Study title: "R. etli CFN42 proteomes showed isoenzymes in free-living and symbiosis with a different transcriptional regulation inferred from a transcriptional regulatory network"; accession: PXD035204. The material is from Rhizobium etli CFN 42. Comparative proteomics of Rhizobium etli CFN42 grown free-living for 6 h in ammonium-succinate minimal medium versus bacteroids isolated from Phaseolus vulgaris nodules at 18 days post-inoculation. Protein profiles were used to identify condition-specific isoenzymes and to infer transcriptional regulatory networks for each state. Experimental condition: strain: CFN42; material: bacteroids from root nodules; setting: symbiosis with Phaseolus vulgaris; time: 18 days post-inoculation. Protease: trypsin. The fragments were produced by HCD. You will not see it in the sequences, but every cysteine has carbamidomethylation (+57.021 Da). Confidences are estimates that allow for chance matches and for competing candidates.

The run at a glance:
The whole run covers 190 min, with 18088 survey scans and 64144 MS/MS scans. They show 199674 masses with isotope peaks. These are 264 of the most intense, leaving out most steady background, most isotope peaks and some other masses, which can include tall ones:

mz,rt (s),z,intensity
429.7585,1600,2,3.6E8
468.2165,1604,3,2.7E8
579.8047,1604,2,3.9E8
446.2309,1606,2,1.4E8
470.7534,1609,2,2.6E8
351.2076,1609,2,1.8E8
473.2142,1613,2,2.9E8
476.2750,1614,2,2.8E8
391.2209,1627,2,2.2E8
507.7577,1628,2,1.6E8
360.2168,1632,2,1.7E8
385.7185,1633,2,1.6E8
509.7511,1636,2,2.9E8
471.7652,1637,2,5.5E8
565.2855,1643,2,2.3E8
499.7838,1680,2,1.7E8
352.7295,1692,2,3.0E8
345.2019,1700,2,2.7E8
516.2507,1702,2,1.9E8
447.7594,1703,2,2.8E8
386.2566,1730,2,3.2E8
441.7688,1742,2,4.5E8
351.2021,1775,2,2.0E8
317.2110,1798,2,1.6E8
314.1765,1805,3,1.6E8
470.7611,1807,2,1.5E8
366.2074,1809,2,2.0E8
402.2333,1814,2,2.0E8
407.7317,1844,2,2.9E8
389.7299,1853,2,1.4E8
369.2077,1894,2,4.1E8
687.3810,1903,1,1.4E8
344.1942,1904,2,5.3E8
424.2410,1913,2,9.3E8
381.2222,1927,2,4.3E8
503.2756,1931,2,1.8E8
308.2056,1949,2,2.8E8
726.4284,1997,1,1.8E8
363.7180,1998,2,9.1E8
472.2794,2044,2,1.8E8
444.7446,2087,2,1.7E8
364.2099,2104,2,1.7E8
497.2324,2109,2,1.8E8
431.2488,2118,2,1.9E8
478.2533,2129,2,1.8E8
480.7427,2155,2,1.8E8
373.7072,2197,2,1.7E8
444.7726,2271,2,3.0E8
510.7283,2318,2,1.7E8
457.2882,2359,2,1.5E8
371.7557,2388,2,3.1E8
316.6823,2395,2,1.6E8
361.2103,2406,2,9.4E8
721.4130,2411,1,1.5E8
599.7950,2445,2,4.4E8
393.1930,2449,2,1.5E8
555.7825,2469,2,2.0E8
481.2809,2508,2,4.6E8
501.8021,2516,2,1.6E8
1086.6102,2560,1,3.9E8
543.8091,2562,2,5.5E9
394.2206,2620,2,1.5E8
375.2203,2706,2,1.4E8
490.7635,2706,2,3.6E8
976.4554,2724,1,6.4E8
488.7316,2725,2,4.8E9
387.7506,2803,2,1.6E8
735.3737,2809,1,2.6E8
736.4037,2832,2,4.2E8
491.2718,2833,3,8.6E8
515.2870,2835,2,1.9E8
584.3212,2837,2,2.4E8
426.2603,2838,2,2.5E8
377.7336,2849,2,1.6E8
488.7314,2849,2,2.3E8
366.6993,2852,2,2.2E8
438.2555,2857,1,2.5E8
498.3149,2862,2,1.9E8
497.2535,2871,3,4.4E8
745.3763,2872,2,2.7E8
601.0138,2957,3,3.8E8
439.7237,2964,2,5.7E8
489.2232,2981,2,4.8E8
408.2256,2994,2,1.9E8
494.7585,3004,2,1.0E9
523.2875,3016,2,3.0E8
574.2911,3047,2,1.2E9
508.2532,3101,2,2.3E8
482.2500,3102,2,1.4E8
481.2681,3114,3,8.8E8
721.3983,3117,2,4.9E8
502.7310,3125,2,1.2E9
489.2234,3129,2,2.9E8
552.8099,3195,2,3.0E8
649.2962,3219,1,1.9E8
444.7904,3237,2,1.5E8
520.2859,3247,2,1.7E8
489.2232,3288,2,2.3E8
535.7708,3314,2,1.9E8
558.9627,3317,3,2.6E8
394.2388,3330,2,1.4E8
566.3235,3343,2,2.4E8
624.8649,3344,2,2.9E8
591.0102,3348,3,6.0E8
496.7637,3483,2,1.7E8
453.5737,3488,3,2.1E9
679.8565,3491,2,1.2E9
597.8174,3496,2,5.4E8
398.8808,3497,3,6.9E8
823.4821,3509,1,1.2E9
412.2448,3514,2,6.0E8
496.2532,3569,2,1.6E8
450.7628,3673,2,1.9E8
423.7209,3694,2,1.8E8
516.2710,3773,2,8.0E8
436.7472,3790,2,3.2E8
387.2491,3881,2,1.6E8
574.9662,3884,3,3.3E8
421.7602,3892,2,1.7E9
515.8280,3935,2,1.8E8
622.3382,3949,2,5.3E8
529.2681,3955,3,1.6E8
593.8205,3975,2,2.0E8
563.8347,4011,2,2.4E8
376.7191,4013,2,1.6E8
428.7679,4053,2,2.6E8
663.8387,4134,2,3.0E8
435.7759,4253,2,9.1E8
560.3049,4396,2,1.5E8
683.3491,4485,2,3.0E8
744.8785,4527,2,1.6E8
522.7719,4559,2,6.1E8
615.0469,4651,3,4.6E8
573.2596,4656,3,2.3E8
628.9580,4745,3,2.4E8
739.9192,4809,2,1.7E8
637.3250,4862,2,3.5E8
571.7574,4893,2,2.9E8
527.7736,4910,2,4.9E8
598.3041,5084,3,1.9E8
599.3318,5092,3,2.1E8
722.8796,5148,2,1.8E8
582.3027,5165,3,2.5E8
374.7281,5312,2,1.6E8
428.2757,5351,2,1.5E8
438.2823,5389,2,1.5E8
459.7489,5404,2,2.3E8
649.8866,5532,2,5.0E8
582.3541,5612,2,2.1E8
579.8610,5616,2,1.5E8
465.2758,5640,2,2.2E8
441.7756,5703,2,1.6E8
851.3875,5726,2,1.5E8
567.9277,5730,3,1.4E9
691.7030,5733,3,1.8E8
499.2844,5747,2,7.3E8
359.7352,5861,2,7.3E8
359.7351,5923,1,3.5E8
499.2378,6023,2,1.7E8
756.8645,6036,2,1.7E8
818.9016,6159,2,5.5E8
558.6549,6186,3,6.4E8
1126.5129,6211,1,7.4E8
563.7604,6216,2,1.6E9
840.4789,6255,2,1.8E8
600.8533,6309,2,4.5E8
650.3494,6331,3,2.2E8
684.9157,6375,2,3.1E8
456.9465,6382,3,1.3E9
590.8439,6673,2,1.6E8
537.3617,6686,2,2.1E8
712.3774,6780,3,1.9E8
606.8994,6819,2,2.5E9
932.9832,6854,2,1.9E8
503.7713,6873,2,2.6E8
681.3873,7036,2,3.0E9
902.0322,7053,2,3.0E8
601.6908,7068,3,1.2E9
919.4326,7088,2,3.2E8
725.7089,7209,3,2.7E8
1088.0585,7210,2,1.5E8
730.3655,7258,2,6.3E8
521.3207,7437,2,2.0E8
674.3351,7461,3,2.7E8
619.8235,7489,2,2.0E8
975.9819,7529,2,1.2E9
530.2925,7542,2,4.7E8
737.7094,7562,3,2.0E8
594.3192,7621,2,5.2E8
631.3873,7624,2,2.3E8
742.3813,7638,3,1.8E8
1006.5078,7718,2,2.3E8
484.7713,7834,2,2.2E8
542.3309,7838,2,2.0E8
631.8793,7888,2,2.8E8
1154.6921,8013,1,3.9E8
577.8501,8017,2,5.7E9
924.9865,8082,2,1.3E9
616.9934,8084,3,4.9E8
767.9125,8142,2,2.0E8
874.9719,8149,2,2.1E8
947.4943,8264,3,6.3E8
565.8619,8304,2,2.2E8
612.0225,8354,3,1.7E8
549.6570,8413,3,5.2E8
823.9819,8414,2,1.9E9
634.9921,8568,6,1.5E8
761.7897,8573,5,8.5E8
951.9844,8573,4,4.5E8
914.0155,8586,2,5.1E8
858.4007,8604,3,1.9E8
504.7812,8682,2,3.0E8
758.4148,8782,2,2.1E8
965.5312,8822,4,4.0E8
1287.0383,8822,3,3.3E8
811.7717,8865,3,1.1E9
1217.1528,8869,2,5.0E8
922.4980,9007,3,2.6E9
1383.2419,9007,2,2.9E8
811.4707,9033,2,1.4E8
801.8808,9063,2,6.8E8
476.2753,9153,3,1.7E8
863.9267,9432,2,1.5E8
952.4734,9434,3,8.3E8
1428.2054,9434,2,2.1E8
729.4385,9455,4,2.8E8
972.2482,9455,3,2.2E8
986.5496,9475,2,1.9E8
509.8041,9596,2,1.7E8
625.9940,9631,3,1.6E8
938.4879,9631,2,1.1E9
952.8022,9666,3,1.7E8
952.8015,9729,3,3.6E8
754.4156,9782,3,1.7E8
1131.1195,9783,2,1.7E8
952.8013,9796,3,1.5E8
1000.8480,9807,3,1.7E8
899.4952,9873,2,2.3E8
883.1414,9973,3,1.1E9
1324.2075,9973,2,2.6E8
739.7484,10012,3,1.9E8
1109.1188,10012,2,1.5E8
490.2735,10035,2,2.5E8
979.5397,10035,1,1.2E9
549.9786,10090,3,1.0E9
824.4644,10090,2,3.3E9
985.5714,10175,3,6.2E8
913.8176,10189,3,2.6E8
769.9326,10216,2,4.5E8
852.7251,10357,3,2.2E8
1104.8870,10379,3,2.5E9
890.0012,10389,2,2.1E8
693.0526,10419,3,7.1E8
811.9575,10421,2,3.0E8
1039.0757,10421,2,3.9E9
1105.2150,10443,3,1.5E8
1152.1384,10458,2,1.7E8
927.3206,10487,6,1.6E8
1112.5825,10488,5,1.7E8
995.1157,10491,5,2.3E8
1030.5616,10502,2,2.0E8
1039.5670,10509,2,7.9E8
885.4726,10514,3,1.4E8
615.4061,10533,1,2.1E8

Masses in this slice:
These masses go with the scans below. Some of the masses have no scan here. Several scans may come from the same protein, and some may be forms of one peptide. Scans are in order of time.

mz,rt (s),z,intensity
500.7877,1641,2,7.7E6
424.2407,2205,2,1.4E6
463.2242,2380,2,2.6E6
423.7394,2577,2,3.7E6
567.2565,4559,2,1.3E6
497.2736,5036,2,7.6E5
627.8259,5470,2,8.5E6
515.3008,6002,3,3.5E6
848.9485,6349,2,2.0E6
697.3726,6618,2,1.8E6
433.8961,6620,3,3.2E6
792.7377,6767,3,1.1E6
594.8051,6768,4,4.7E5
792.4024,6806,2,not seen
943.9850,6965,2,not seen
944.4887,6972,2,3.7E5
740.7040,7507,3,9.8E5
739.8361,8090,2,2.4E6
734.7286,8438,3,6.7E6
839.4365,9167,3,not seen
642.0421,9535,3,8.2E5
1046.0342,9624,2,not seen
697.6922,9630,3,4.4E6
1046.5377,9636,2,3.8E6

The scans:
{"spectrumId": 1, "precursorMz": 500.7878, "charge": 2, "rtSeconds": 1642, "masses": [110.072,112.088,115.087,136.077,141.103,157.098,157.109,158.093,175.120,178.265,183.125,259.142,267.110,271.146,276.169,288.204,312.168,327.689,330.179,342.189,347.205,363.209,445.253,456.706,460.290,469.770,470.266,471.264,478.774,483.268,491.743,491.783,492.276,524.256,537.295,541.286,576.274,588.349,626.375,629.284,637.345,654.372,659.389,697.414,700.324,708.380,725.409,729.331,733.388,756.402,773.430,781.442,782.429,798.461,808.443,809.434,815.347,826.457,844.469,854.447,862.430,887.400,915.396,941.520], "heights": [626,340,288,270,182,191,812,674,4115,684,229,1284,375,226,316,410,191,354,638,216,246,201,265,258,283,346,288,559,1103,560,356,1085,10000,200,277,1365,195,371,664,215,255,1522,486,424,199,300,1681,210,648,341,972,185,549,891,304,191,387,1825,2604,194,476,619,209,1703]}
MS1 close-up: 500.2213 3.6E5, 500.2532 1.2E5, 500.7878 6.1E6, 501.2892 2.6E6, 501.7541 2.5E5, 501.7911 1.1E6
Proposed peptide: RANAQIATR
Reliability: 0.99
Fragment annotation:
175.120  y1
276.169  y2
347.205  y3
460.290  y4
588.349  y5
659.389  y6
773.430  y7
844.469  y8
342.189  b3
541.286  b5
271.146  b5++
654.372  b6
327.689  b6++
725.409  b7
363.209  b7++
826.457  b8
157.109  y1-H2O
158.093  y1-NH3
259.142  y2-NH3
330.179  y3-NH3
756.402  y7-NH3
524.256  b5-NH3
637.345  b6-NH3
708.380  b7-NH3
808.443  b8-H2O
809.434  b8-NH3
626.375  a6
697.414  a7
798.461  a8
491.783  prec-H2O++
492.276  prec-NH3++
112.088  immonium R-NH3

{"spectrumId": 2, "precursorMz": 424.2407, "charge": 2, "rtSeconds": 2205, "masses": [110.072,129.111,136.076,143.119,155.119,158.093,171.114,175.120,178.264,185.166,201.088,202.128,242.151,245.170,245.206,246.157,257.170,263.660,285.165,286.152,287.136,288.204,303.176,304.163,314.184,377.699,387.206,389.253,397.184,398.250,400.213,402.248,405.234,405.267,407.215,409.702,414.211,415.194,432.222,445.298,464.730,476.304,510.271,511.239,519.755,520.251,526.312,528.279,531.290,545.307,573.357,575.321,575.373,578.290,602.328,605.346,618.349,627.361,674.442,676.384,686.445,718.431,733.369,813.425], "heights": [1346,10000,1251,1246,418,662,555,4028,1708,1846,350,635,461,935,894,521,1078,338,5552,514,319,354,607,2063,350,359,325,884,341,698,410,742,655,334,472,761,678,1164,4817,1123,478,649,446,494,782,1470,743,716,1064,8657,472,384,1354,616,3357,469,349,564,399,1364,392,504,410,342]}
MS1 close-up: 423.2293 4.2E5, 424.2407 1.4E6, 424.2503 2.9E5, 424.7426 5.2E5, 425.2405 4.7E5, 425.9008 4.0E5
Proposed peptide: no confident match

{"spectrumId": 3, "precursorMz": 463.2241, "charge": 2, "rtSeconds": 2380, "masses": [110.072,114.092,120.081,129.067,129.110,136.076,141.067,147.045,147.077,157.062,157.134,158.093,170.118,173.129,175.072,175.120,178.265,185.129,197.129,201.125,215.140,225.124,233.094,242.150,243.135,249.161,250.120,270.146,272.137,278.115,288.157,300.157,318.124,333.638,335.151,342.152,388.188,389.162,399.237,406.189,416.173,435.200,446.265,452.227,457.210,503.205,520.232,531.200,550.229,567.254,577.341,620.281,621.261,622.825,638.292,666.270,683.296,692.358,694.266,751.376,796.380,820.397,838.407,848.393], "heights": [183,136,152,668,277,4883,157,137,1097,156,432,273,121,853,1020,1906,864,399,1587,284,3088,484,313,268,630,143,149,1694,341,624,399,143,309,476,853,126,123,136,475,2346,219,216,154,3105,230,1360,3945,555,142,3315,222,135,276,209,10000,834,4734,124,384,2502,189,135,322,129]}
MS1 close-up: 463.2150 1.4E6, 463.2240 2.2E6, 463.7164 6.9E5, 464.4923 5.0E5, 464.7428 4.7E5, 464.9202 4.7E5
Proposed peptide: SSIADYNR
Reliability: 0.99
Fragment annotation:
175.120  y1
452.227  y3
567.254  y4
638.292  y5
751.376  y6
838.407  y7
175.072  b2
288.157  b3
158.093  y1-NH3
272.137  y2-NH3
435.200  y3-NH3
550.229  y4-NH3
620.281  y5-H2O
621.261  y5-NH3
820.397  y7-H2O
157.062  b2-H2O
270.146  b3-H2O
147.077  a2
157.134  int IA-CO
173.129  int SI-CO
185.129  int IA
201.125  int SI
250.120  int YN-CO
278.115  int YN
300.157  int IAD
136.076  immonium Y
Likely also present: ELYNACR [z=2] - b2 243.135, y2 335.151, y3 406.189, y4 520.232, y5 683.296, y6 796.380

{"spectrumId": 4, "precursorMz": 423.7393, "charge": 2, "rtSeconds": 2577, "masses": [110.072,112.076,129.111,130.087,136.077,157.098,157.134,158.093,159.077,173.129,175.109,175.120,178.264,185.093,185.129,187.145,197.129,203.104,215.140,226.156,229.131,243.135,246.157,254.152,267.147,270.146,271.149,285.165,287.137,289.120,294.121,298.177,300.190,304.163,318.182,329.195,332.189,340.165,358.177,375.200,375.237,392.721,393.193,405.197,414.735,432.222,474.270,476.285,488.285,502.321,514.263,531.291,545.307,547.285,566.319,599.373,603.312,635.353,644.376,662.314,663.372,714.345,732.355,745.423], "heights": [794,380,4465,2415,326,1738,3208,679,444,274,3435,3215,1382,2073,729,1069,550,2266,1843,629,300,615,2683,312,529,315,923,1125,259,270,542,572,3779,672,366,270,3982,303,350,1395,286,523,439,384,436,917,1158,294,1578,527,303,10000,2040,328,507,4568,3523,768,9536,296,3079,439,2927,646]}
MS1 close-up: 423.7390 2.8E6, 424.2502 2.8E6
Proposed peptide: TTLGVEAR
Reliability: 0.99
Fragment annotation:
175.120  y1
246.157  y2
375.200  y3
474.270  y4
531.291  y5
644.376  y6
745.423  y7
203.104  b2
158.093  y1-NH3
229.131  y2-NH3
358.177  y3-NH3
514.263  y5-NH3
185.093  b2-H2O
298.177  b3-H2O
175.109  a2
414.735  prec-H2O++
157.098  int GV
187.145  int TL-CO
197.129  int TL-H2O
215.140  int TL

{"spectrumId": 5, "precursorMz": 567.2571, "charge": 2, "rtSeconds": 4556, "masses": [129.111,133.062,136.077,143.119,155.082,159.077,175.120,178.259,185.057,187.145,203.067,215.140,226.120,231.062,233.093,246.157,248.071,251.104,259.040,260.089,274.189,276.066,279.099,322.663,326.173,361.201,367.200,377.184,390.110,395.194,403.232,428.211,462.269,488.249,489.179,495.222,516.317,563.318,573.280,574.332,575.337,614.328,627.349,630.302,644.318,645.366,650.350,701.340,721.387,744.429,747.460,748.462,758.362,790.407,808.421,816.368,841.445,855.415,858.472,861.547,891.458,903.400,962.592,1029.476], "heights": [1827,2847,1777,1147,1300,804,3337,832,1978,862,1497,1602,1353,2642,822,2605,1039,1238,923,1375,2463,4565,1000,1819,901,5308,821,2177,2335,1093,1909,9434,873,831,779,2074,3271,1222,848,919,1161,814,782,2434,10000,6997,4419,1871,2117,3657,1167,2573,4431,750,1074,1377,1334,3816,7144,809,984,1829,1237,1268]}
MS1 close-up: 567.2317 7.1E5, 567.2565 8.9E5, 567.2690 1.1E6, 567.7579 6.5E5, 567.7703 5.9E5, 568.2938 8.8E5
Proposed peptide: YDPGAGPDWR
Reliability: 0.99
Fragment annotation:
175.120  y1
361.201  y2
573.280  y4
630.302  y5
701.340  y6
758.362  y7
855.415  y8
428.211  y8++
279.099  b2
251.104  a2
226.120  int PGA
495.222  int PGAGPD
136.077  immonium Y
Likely also present: DCNVEIEVR [z=2] - y2 274.189, b2 276.066, b3 390.110, y3 403.232, b4 489.179, y4 516.317, y6 744.429, y7 858.472

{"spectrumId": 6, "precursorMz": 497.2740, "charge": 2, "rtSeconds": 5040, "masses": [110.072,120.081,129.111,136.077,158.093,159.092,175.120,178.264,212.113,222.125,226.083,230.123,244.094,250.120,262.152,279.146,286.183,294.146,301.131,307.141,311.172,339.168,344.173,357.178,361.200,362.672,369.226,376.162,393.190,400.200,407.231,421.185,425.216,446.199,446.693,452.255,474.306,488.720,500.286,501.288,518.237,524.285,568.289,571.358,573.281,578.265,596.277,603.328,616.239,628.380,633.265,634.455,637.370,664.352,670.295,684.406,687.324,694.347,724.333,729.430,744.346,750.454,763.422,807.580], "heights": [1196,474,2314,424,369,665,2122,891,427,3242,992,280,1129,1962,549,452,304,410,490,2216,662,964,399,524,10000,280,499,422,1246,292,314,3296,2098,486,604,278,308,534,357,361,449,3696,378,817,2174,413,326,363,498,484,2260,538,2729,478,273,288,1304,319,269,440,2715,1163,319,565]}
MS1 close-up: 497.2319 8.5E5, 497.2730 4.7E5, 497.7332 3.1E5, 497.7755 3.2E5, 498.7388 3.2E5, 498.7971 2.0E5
Proposed peptide: ENLLVYSR
Reliability: 0.99
Fragment annotation:
175.120  y1
262.152  y2
425.216  y3
524.285  y4
637.370  y5
750.454  y6
244.094  b2
357.178  b3
158.093  y1-NH3
226.083  b2-H2O
339.168  b3-H2O
452.255  b4-H2O
136.077  immonium Y

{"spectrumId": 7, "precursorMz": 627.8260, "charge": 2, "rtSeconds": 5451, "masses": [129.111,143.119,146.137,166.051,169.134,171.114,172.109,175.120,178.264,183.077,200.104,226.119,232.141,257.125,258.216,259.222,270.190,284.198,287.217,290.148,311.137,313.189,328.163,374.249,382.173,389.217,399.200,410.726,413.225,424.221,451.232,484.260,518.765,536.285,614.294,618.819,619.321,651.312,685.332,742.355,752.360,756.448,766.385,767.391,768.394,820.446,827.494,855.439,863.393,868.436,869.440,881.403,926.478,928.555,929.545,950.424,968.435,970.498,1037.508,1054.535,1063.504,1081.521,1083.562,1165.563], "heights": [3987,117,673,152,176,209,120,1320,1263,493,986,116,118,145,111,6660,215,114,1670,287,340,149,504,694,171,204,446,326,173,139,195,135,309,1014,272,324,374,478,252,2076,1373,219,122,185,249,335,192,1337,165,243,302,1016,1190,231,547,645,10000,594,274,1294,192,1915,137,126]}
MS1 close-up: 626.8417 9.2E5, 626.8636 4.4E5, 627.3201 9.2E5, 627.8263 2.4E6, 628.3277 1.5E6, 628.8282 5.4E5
Proposed peptide: AQQAIGAYFER as its M+1 isotope
Reliability: 0.90
Fragment annotation:
175.120  y1
451.232  y3
614.294  y4
685.332  y5
742.355  y6
855.439  y7
926.478  y8
1054.535  y9
200.104  b2
328.163  b3
399.200  b4
1037.508  y9-NH3
518.765  y9-H2O++
1165.563  y10-NH3
183.077  b2-NH3
311.137  b3-NH3
382.173  b4-NH3
172.109  a2
313.189  int QAI

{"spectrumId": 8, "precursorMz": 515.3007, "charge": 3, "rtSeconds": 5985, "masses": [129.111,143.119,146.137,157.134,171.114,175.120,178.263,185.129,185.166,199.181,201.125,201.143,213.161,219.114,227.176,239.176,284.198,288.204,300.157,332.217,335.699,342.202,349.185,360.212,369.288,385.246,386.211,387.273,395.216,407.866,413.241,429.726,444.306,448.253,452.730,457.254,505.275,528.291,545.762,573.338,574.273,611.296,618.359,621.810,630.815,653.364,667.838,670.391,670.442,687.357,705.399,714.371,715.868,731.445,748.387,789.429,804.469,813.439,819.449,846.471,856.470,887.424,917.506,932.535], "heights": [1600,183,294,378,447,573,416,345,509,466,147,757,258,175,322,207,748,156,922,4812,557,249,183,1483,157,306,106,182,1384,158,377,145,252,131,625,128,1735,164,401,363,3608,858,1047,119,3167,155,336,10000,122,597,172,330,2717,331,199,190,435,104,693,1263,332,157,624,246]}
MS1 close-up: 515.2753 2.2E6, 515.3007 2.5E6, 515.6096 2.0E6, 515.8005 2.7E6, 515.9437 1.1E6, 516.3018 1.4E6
Proposed peptide: none found

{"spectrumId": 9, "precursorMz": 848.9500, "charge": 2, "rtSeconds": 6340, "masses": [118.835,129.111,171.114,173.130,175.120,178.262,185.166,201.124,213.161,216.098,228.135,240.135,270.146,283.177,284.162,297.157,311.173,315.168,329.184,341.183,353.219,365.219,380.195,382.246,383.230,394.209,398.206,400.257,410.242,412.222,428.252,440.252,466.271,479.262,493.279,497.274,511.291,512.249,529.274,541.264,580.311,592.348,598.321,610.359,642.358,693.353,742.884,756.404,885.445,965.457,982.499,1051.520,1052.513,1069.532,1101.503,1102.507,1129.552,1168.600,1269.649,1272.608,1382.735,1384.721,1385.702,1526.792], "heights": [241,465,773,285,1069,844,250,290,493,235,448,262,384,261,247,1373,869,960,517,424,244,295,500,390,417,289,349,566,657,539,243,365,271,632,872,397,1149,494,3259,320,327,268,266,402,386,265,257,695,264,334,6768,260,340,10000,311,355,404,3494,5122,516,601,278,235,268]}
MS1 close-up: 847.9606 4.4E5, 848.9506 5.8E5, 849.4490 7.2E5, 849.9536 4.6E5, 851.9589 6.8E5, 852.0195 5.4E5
Proposed peptide: VAGSITVSPENIPGAER
Reliability: 0.99
Fragment annotation:
175.120  y1
529.274  y5
642.358  y6
756.404  y7
885.445  y8
982.499  y9
1069.532  y10
1269.649  y12
1382.735  y13
1526.792  y15
171.114  b2
228.135  b3
315.168  b4
428.252  b5
512.249  y5-NH3
1051.520  y10-H2O
1052.513  y10-NH3
297.157  b4-H2O
410.242  b5-H2O
511.291  b6-H2O
610.359  b7-H2O
400.257  a5
173.130  int SI-CO
201.124  int SI
216.098  int AGS
284.162  int VSP
329.184  int AGSI

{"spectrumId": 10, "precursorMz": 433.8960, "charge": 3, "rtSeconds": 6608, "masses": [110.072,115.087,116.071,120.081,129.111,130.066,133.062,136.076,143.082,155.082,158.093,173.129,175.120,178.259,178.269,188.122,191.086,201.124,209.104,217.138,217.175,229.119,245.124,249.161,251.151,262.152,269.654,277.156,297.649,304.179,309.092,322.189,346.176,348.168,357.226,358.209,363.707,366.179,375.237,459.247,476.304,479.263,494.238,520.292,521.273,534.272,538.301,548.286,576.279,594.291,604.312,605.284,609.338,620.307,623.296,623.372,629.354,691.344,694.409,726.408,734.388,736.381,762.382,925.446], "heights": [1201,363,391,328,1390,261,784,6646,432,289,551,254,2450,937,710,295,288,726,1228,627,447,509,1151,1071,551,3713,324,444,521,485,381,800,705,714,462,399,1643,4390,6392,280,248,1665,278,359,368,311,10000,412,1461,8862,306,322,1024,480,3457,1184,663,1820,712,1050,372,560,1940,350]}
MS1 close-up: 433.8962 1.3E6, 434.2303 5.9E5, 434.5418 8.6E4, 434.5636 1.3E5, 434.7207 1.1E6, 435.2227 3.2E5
Proposed peptide: DLHLDPAYLSR
Reliability: 0.99
Fragment annotation:
175.120  y1
262.152  y2
375.237  y3
188.122  y3++
538.301  y4
269.654  y4++
609.338  y5
229.119  b2
366.179  b3
479.263  b4
594.291  b5
297.649  b5++
691.344  b6
346.176  b6++
762.382  b7
925.446  b8
158.093  y1-NH3
245.124  y2-NH3
357.226  y3-H2O
358.209  y3-NH3
520.292  y4-H2O
521.273  y4-NH3
459.247  y8-NH3++
348.168  b3-H2O
576.279  b5-H2O
201.124  a2
734.388  a7
249.161  int YL-CO
251.151  int LH
277.156  int YL
110.072  immonium H
136.076  immonium Y

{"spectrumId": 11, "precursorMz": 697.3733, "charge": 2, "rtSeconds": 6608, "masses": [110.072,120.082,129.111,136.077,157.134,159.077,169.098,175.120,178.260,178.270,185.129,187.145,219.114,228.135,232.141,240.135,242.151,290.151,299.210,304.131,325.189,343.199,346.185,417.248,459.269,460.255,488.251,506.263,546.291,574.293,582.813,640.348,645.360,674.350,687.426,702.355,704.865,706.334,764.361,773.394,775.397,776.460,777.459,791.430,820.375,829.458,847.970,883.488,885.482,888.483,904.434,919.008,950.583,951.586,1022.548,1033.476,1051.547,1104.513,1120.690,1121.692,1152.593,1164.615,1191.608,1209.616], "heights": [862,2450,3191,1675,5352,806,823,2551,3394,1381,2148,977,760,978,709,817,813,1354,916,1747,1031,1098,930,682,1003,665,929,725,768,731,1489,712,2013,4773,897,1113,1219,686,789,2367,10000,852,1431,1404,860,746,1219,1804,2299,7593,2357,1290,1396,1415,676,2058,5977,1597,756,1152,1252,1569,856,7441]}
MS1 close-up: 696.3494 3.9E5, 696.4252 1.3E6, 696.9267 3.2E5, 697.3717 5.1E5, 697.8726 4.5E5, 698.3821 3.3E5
Proposed peptide: AIGTYITGAELER
Reliability: 0.99
Fragment annotation:
175.120  y1
417.248  y3
546.291  y4
674.350  y6
775.397  y7
888.483  y8
1051.547  y9
1152.593  y10
1209.616  y11
185.129  b2
242.151  b3
343.199  b4
506.263  b5
1191.608  y11-H2O
325.189  b4-H2O
488.251  b5-H2O
157.134  a2
159.077  int GT
136.077  immonium Y
Likely also present: AAFAEMAQDIGGGR [z=2] - y2 232.141, b3 290.151, y4 346.185, y5 459.269, y6 574.293, y7 702.355, y8 773.394, b8 820.375, y9 904.434, y10 1033.476, y11 1104.513

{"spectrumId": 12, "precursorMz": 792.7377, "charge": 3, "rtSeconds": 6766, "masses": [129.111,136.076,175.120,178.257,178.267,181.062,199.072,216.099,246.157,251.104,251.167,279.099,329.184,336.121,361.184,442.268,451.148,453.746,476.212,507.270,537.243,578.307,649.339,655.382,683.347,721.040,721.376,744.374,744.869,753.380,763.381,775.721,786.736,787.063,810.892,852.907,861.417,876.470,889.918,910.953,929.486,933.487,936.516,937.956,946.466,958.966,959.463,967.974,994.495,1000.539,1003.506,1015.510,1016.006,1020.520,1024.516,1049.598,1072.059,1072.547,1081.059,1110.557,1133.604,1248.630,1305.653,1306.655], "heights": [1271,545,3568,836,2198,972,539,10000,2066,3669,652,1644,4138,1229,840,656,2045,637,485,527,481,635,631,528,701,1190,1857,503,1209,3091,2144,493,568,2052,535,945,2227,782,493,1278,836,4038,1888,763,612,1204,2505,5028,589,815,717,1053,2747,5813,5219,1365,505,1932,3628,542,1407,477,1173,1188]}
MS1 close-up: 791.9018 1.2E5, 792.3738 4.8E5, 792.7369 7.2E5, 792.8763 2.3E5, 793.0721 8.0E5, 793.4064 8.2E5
Proposed peptide: SQIINVTDQGREEFEELGRR
Reliability: 0.99
Fragment annotation:
175.120  y1
251.167  y4++
453.746  y7++
753.380  y12++
810.892  y13++
861.417  y14++
910.953  y15++
967.974  y16++
1024.516  y17++
683.347  y17+++
1081.059  y18++
721.040  y18+++
216.099  b2
329.184  b3
442.268  b4
655.382  b6
744.374  y12-H2O++
744.869  y12-NH3++
852.907  y14-NH3++
958.966  y16-H2O++
959.463  y16-NH3++
1015.510  y17-H2O++
1016.006  y17-NH3++
1072.059  y18-H2O++
1072.547  y18-NH3++
199.072  b2-NH3
786.736  prec-H2O+++
787.063  prec-NH3+++
721.376  y18+++ iso1

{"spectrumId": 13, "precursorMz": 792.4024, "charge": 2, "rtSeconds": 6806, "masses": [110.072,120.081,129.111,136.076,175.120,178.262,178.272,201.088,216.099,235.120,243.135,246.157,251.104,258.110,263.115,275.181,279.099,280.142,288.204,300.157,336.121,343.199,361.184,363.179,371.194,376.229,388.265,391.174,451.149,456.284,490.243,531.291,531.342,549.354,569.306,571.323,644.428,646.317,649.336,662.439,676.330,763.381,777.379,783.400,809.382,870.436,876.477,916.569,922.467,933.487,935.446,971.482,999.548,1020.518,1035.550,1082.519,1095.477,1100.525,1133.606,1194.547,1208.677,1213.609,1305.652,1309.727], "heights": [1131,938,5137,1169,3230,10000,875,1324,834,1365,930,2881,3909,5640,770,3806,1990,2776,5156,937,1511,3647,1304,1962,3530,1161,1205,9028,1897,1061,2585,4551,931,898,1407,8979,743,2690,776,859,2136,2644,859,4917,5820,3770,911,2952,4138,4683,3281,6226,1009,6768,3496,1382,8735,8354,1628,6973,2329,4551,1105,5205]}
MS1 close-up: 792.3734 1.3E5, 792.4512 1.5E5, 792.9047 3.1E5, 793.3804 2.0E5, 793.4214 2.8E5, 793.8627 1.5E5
Proposed peptide: AEGLIETSPDPADLR
Reliability: 0.99
Fragment annotation:
175.120  y1
288.204  y2
571.323  y5
783.400  y7
870.436  y8
971.482  y9
1100.525  y10
1213.609  y11
201.088  b2
258.110  b3
371.194  b4
1082.519  y10-H2O
343.199  a4
300.157  int EGL

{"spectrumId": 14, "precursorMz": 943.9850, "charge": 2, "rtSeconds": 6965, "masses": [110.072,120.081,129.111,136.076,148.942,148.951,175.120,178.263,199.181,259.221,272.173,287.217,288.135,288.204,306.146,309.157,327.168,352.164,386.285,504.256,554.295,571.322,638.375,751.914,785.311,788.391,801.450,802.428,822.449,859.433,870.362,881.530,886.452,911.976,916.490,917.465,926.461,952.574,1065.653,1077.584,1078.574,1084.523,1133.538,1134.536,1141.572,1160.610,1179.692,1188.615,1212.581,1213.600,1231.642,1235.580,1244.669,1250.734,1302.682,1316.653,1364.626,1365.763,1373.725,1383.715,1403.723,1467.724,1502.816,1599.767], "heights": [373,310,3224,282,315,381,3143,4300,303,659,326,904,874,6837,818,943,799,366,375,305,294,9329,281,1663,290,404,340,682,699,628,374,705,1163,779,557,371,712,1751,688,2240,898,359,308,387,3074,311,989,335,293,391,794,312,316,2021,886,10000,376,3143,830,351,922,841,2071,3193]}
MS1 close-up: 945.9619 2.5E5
Compared with scan 13, this peptide measures about 303.17 Da heavier. The peaks in common include scan 13's y1, y2, y5 and y11. Shifted by that mass: that scan's b2 to 504.256 (b4 here).
Proposed peptide: FRAEGLIETSPDPADLR
Reliability: 0.70
Other contenders: another sequence or form, probability 0.30
Fragment annotation:
175.120  y1
288.204  y2
571.322  y5
1213.600  y11
1383.715  y13
504.256  b4
916.490  b8
1316.653  b12
1599.767  b15
554.295  y5-NH3
1467.724  b14-NH3
120.081  immonium F

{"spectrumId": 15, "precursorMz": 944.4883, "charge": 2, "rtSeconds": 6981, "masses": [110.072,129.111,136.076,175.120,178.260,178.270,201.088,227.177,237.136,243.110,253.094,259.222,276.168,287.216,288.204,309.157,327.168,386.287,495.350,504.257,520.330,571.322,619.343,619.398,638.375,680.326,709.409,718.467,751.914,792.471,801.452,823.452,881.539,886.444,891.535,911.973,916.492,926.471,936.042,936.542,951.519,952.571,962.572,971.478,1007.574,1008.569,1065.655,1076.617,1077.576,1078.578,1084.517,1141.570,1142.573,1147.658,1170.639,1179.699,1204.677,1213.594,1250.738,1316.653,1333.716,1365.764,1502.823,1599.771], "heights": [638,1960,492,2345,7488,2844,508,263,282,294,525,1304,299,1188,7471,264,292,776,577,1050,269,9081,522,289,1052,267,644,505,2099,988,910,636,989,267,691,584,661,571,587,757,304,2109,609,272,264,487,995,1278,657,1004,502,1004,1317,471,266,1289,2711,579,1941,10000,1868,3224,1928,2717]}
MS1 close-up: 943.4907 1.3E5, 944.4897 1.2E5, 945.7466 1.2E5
Proposed peptide: FRAEGLIETSPDPADLR as its M+1 isotope
Reliability: 0.85
Other contenders: another sequence or form, probability 0.15
Fragment annotation:
175.120  y1
288.204  y2
571.322  y5
971.478  y9
504.257  b4
916.492  b8
1316.653  b12
1599.771  b15

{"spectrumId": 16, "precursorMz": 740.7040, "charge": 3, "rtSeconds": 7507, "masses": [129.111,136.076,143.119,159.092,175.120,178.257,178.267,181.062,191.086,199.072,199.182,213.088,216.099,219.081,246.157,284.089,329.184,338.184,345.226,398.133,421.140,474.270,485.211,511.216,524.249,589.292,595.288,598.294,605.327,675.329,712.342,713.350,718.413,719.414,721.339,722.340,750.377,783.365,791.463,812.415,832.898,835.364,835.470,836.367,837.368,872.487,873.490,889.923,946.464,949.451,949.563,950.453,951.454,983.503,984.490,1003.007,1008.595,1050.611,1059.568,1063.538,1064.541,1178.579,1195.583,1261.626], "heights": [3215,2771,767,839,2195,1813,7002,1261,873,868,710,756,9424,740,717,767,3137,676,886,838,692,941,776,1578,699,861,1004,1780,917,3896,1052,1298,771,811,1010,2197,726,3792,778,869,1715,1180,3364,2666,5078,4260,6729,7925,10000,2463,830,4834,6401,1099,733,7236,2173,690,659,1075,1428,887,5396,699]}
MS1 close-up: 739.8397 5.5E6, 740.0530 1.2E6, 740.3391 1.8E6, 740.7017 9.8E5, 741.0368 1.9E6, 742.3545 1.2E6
Against scan 12, this peptide measures about 156.10 Da lighter. Recurring here: that scan's b2, b3 and y1. Moved by the same mass, divided by the ion's charge: scan 12's y12++ to 675.329 (y11++ here), y14++ to 783.365 (y13++ here), y15++ to 832.898 (y14++ here), y16++ to 889.923 (y15++ here), y17++ to 946.464 (y16++ here).
Proposed peptide: SQIINVTDQGREEFEELGR
Reliability: 0.99
Fragment annotation:
175.120  y1
345.226  y3
474.270  y4
750.377  y6
675.329  y11++
783.365  y13++
832.898  y14++
889.923  y15++
946.464  y16++
1003.007  y17++
216.099  b2
329.184  b3
199.072  b2-NH3

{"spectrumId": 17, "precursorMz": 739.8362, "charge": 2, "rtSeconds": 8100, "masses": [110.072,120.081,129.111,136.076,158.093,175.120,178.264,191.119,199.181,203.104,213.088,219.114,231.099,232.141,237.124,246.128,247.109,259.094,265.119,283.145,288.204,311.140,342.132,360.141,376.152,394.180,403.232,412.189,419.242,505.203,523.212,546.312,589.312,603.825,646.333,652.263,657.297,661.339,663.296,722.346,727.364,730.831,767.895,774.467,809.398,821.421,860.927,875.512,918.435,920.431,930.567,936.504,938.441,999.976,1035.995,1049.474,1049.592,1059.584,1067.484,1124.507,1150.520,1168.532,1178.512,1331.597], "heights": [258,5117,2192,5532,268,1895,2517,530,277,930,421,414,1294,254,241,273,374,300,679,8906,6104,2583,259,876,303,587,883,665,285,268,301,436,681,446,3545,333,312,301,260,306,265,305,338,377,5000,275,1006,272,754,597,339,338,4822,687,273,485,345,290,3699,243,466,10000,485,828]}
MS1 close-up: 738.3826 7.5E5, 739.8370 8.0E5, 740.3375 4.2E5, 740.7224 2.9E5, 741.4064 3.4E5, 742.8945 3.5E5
Proposed peptide: FYTEEYGWDLR
Reliability: 0.99
Fragment annotation:
175.120  y1
288.204  y2
403.232  y3
589.312  y4
646.333  y5
809.398  y6
938.441  y7
1067.484  y8
1168.532  y9
1331.597  y10
311.140  b2
412.189  b3
158.093  y1-NH3
920.431  y7-H2O
1049.474  y8-H2O
1150.520  y9-H2O
657.297  y10-H2O++
394.180  b3-H2O
652.263  b5-H2O
283.145  a2
730.831  prec-H2O++
203.104  int TE-CO
213.088  int TE-H2O
231.099  int TE
237.124  int YT-CO
247.109  int YT-H2O
259.094  int EE
265.119  int YT
342.132  int TEE-H2O
360.141  int TEE
120.081  immonium F
136.076  immonium Y

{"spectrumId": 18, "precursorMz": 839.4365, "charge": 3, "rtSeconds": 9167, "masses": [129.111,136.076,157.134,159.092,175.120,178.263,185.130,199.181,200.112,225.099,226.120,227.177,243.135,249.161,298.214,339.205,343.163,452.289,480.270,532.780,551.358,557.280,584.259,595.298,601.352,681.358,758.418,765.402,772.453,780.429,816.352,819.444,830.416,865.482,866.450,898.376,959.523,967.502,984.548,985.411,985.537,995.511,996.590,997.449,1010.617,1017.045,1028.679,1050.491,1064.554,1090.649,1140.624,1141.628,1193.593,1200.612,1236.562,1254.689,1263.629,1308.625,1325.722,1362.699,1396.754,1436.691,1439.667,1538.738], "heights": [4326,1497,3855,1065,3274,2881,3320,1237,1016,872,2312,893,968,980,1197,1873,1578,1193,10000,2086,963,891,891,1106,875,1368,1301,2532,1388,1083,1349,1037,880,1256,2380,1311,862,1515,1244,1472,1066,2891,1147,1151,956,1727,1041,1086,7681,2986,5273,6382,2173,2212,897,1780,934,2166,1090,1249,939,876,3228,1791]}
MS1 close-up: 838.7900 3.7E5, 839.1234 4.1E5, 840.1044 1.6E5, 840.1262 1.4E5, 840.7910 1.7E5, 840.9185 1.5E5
Proposed peptide: ALINDPQLLVMDEPTTGLDPHAR
Reliability: 0.99
Fragment annotation:
175.120  y1
480.270  y4
595.298  y5
765.402  y7
866.450  y8
967.502  y9
1064.554  y10
532.780  y10++
1193.593  y11
1308.625  y12
1439.667  y13
1538.738  y14
995.511  y18++
185.130  b2
298.214  b3
865.482  b8
157.134  a2
199.181  int LI-CO
226.120  int PQ
227.177  int LI
339.205  int PQL
343.163  int IND
452.289  int PQLL
551.358  int PQLLV

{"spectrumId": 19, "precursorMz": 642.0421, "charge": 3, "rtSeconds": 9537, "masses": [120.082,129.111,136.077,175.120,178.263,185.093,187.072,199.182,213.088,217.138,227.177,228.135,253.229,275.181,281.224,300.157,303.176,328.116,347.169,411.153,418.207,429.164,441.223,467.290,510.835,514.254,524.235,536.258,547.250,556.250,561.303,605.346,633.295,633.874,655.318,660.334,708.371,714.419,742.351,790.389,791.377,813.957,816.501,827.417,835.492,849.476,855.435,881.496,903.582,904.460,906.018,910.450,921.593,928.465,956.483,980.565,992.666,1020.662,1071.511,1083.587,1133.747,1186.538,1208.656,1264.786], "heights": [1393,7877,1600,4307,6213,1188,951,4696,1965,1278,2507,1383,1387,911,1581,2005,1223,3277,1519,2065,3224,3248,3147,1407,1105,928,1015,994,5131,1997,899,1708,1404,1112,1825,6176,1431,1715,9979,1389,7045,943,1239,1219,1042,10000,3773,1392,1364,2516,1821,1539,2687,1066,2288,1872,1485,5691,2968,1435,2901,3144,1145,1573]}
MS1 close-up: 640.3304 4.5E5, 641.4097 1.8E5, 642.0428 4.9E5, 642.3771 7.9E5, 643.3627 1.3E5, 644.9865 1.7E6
Proposed peptide: LLAIRPGLSVLMLEAGDR
Reliability: 0.99
Fragment annotation:
175.120  y1
347.169  y3
418.207  y4
547.250  y5
660.334  y6
791.377  y7
904.460  y8
813.957  y15++
849.476  y16++
906.018  y17++
227.177  b2
921.593  b9
1020.662  b10
510.835  b10++
1133.747  b11
1264.786  b12
903.582  b9-H2O
199.182  a2
992.666  a10

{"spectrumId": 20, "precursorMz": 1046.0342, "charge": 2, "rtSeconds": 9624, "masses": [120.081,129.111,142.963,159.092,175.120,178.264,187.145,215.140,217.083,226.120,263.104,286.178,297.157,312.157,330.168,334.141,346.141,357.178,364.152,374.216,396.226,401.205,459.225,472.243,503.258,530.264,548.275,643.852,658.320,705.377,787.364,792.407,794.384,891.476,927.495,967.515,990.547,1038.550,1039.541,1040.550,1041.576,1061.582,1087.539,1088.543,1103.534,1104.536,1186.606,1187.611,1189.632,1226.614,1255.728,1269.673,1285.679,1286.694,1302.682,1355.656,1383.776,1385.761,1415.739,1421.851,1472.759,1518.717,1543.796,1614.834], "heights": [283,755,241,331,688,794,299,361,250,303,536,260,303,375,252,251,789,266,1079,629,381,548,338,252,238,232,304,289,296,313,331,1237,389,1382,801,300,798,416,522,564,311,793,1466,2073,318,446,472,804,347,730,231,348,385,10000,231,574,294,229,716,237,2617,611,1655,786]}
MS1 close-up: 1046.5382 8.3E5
Proposed peptide: FDTLAAGEPQAVVSAMNTIR
Reliability: 0.99
Fragment annotation:
175.120  y1
705.377  y6
792.407  y7
891.476  y8
990.547  y9
1061.582  y10
1189.632  y11
1286.694  y12
643.852  y12++
1415.739  y13
1472.759  y14
1543.796  y15
1614.834  y16
263.104  b2
364.152  b3
548.275  b5
1269.673  y12-NH3
346.141  b3-H2O
459.225  b4-H2O
530.264  b5-H2O
658.320  b7-H2O
787.364  b8-H2O
187.145  int TL-CO
215.140  int TL
217.083  int DT
226.120  int PQ
286.178  int TLA
297.157  int PQA
312.157  int DTL-H2O
330.168  int DTL
396.226  int PQAV
401.205  int DTLA
120.081  immonium F

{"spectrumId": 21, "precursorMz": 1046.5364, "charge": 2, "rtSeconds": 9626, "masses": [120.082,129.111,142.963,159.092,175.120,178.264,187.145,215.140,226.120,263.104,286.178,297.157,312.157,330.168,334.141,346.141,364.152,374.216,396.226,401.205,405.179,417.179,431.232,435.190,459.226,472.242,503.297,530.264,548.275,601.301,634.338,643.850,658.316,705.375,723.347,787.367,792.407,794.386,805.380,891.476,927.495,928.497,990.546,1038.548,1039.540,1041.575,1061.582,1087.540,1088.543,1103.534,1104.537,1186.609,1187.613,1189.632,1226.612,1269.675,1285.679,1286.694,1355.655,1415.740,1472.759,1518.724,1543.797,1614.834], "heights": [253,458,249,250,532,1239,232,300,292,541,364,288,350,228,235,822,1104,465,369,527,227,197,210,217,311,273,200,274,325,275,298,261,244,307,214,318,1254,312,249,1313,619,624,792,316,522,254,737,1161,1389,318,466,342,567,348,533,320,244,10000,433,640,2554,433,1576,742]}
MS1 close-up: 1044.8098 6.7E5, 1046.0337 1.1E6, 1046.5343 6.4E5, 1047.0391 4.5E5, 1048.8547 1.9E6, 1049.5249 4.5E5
Proposed peptide: FDTLAAGEPQAVVSAMNTIR as its M+1 isotope
Reliability: 0.99
Fragment annotation:
175.120  y1
503.297  y4
634.338  y5
705.375  y6
792.407  y7
891.476  y8
990.546  y9
1061.582  y10
1189.632  y11
1286.694  y12
643.850  y12++
1415.740  y13
1472.759  y14
1543.797  y15
1614.834  y16
263.104  b2
364.152  b3
548.275  b5
805.380  b8
1269.675  y12-NH3
346.141  b3-H2O
459.226  b4-H2O
530.264  b5-H2O
601.301  b6-H2O
658.316  b7-H2O
787.367  b8-H2O
187.145  int TL-CO
215.140  int TL
226.120  int PQ
286.178  int TLA
297.157  int PQA
312.157  int DTL-H2O
330.168  int DTL
396.226  int PQAV
401.205  int DTLA
120.082  immonium F

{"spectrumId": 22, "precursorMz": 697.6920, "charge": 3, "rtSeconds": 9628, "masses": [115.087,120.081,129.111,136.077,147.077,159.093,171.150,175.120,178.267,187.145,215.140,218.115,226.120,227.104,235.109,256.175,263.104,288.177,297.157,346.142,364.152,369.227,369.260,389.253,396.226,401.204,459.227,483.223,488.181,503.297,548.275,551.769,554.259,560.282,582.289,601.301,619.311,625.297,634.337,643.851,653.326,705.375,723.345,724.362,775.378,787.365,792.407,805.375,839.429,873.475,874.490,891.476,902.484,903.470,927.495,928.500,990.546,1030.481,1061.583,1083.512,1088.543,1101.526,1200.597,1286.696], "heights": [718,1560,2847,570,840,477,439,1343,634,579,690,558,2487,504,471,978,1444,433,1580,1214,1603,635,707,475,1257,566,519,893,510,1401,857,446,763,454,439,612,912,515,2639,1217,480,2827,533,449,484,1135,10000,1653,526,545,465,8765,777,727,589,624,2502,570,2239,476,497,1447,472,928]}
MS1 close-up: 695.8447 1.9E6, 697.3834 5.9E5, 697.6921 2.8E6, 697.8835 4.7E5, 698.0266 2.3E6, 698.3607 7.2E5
The same neutral mass as scan 20, in a different charge state and at about the same time. The peaks in common include that scan's y1, y6, y7, y8, y9, y10, y12 and y12++.
Proposed peptide: FDTLAAGEPQAVVSAMNTIR
Reliability: 0.99
Fragment annotation:
175.120  y1
389.253  y3
503.297  y4
634.337  y5
705.375  y6
792.407  y7
891.476  y8
990.546  y9
1061.583  y10
1286.696  y12
643.851  y12++
263.104  b2
364.152  b3
548.275  b5
619.311  b6
805.375  b8
1030.481  b10
1101.526  b11
1200.597  b12
775.378  y7-NH3
346.142  b3-H2O
459.227  b4-H2O
601.301  b6-H2O
787.365  b8-H2O
1083.512  b11-H2O
235.109  a2
187.145  int TL-CO
215.140  int TL
226.120  int PQ
227.104  int EP
297.157  int PQA
396.226  int PQAV
401.204  int DTLA
120.081  immonium F

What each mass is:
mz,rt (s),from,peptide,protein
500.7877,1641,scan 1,RANAQIATR,"Transcriptional regulator protein, MarR family (Q2K6K3)"
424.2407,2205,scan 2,no label,-
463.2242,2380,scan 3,SSIADYNR,Tryptophan 2-monooxygenase (Q2K143)
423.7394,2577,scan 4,TTLGVEAR,Tryptophan 2-monooxygenase (Q2K143)
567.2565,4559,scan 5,YDPGAGPDWR,Tryptophan 2-monooxygenase (Q2K143)
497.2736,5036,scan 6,ENLLVYSR,nodI
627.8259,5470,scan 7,AQQAIGAYFER as its M+1 isotope,Tryptophan 2-monooxygenase (Q2K143)
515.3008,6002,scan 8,no label,-
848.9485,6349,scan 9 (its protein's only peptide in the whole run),VAGSITVSPENIPGAER,znuA (rests on one peptide)
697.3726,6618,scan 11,AIGTYITGAELER,Tryptophan 2-monooxygenase (Q2K143)
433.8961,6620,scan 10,DLHLDPAYLSR,"Transcriptional regulator protein, MarR family (Q2K6K3)"
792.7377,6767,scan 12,SQIINVTDQGREEFEELGRR,"Transcriptional regulator protein, MarR family (Q2K6K3)"
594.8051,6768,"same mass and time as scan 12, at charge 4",SQIINVTDQGREEFEELGRR,"Transcriptional regulator protein, MarR family (Q2K6K3)"
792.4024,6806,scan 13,AEGLIETSPDPADLR,"Transcriptional regulator protein, MarR family (Q2K6K3)"
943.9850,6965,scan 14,FRAEGLIETSPDPADLR (uncertain),"Transcriptional regulator protein, MarR family (Q2K6K3), if the peptide is right"
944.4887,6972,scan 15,FRAEGLIETSPDPADLR as its M+1 isotope,"Transcriptional regulator protein, MarR family (Q2K6K3)"
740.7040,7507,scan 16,SQIINVTDQGREEFEELGR,"Transcriptional regulator protein, MarR family (Q2K6K3)"
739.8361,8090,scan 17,FYTEEYGWDLR,"Transcriptional regulator protein, MarR family (Q2K6K3)"
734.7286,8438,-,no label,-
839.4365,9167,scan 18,ALINDPQLLVMDEPTTGLDPHAR,nodI
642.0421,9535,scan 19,LLAIRPGLSVLMLEAGDR,Tryptophan 2-monooxygenase (Q2K143)
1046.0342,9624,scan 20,FDTLAAGEPQAVVSAMNTIR,"Transcriptional regulator protein, MarR family (Q2K6K3)"
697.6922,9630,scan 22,FDTLAAGEPQAVVSAMNTIR,"Transcriptional regulator protein, MarR family (Q2K6K3)"
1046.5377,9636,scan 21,FDTLAAGEPQAVVSAMNTIR as its M+1 isotope,"Transcriptional regulator protein, MarR family (Q2K6K3)"

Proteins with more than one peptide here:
- Scans 1, 10, 12, 13, 15, 16, 17, 20, 21 and 22: 8 peptides of Transcriptional regulator protein, MarR family (RHE_CH02764, Q2K6K3). These scans cover residues 58-68, 73-137 and 169-179 of its 305 residues. Scan 14 may belong here too.
- Scans 3, 4, 5, 7, 11 and 19: 6 peptides of Tryptophan 2-monooxygenase (RHE_PE00403, Q2K143). These scans cover residues 29-46, 113-123, 150-180 and 198-205 of its 422 residues.
- Scans 6 and 18: 2 peptides of Nod factor export ATP-binding protein I (nodI, Q8KLG1). These scans cover residues 109-116 and 162-184 of its 316 residues.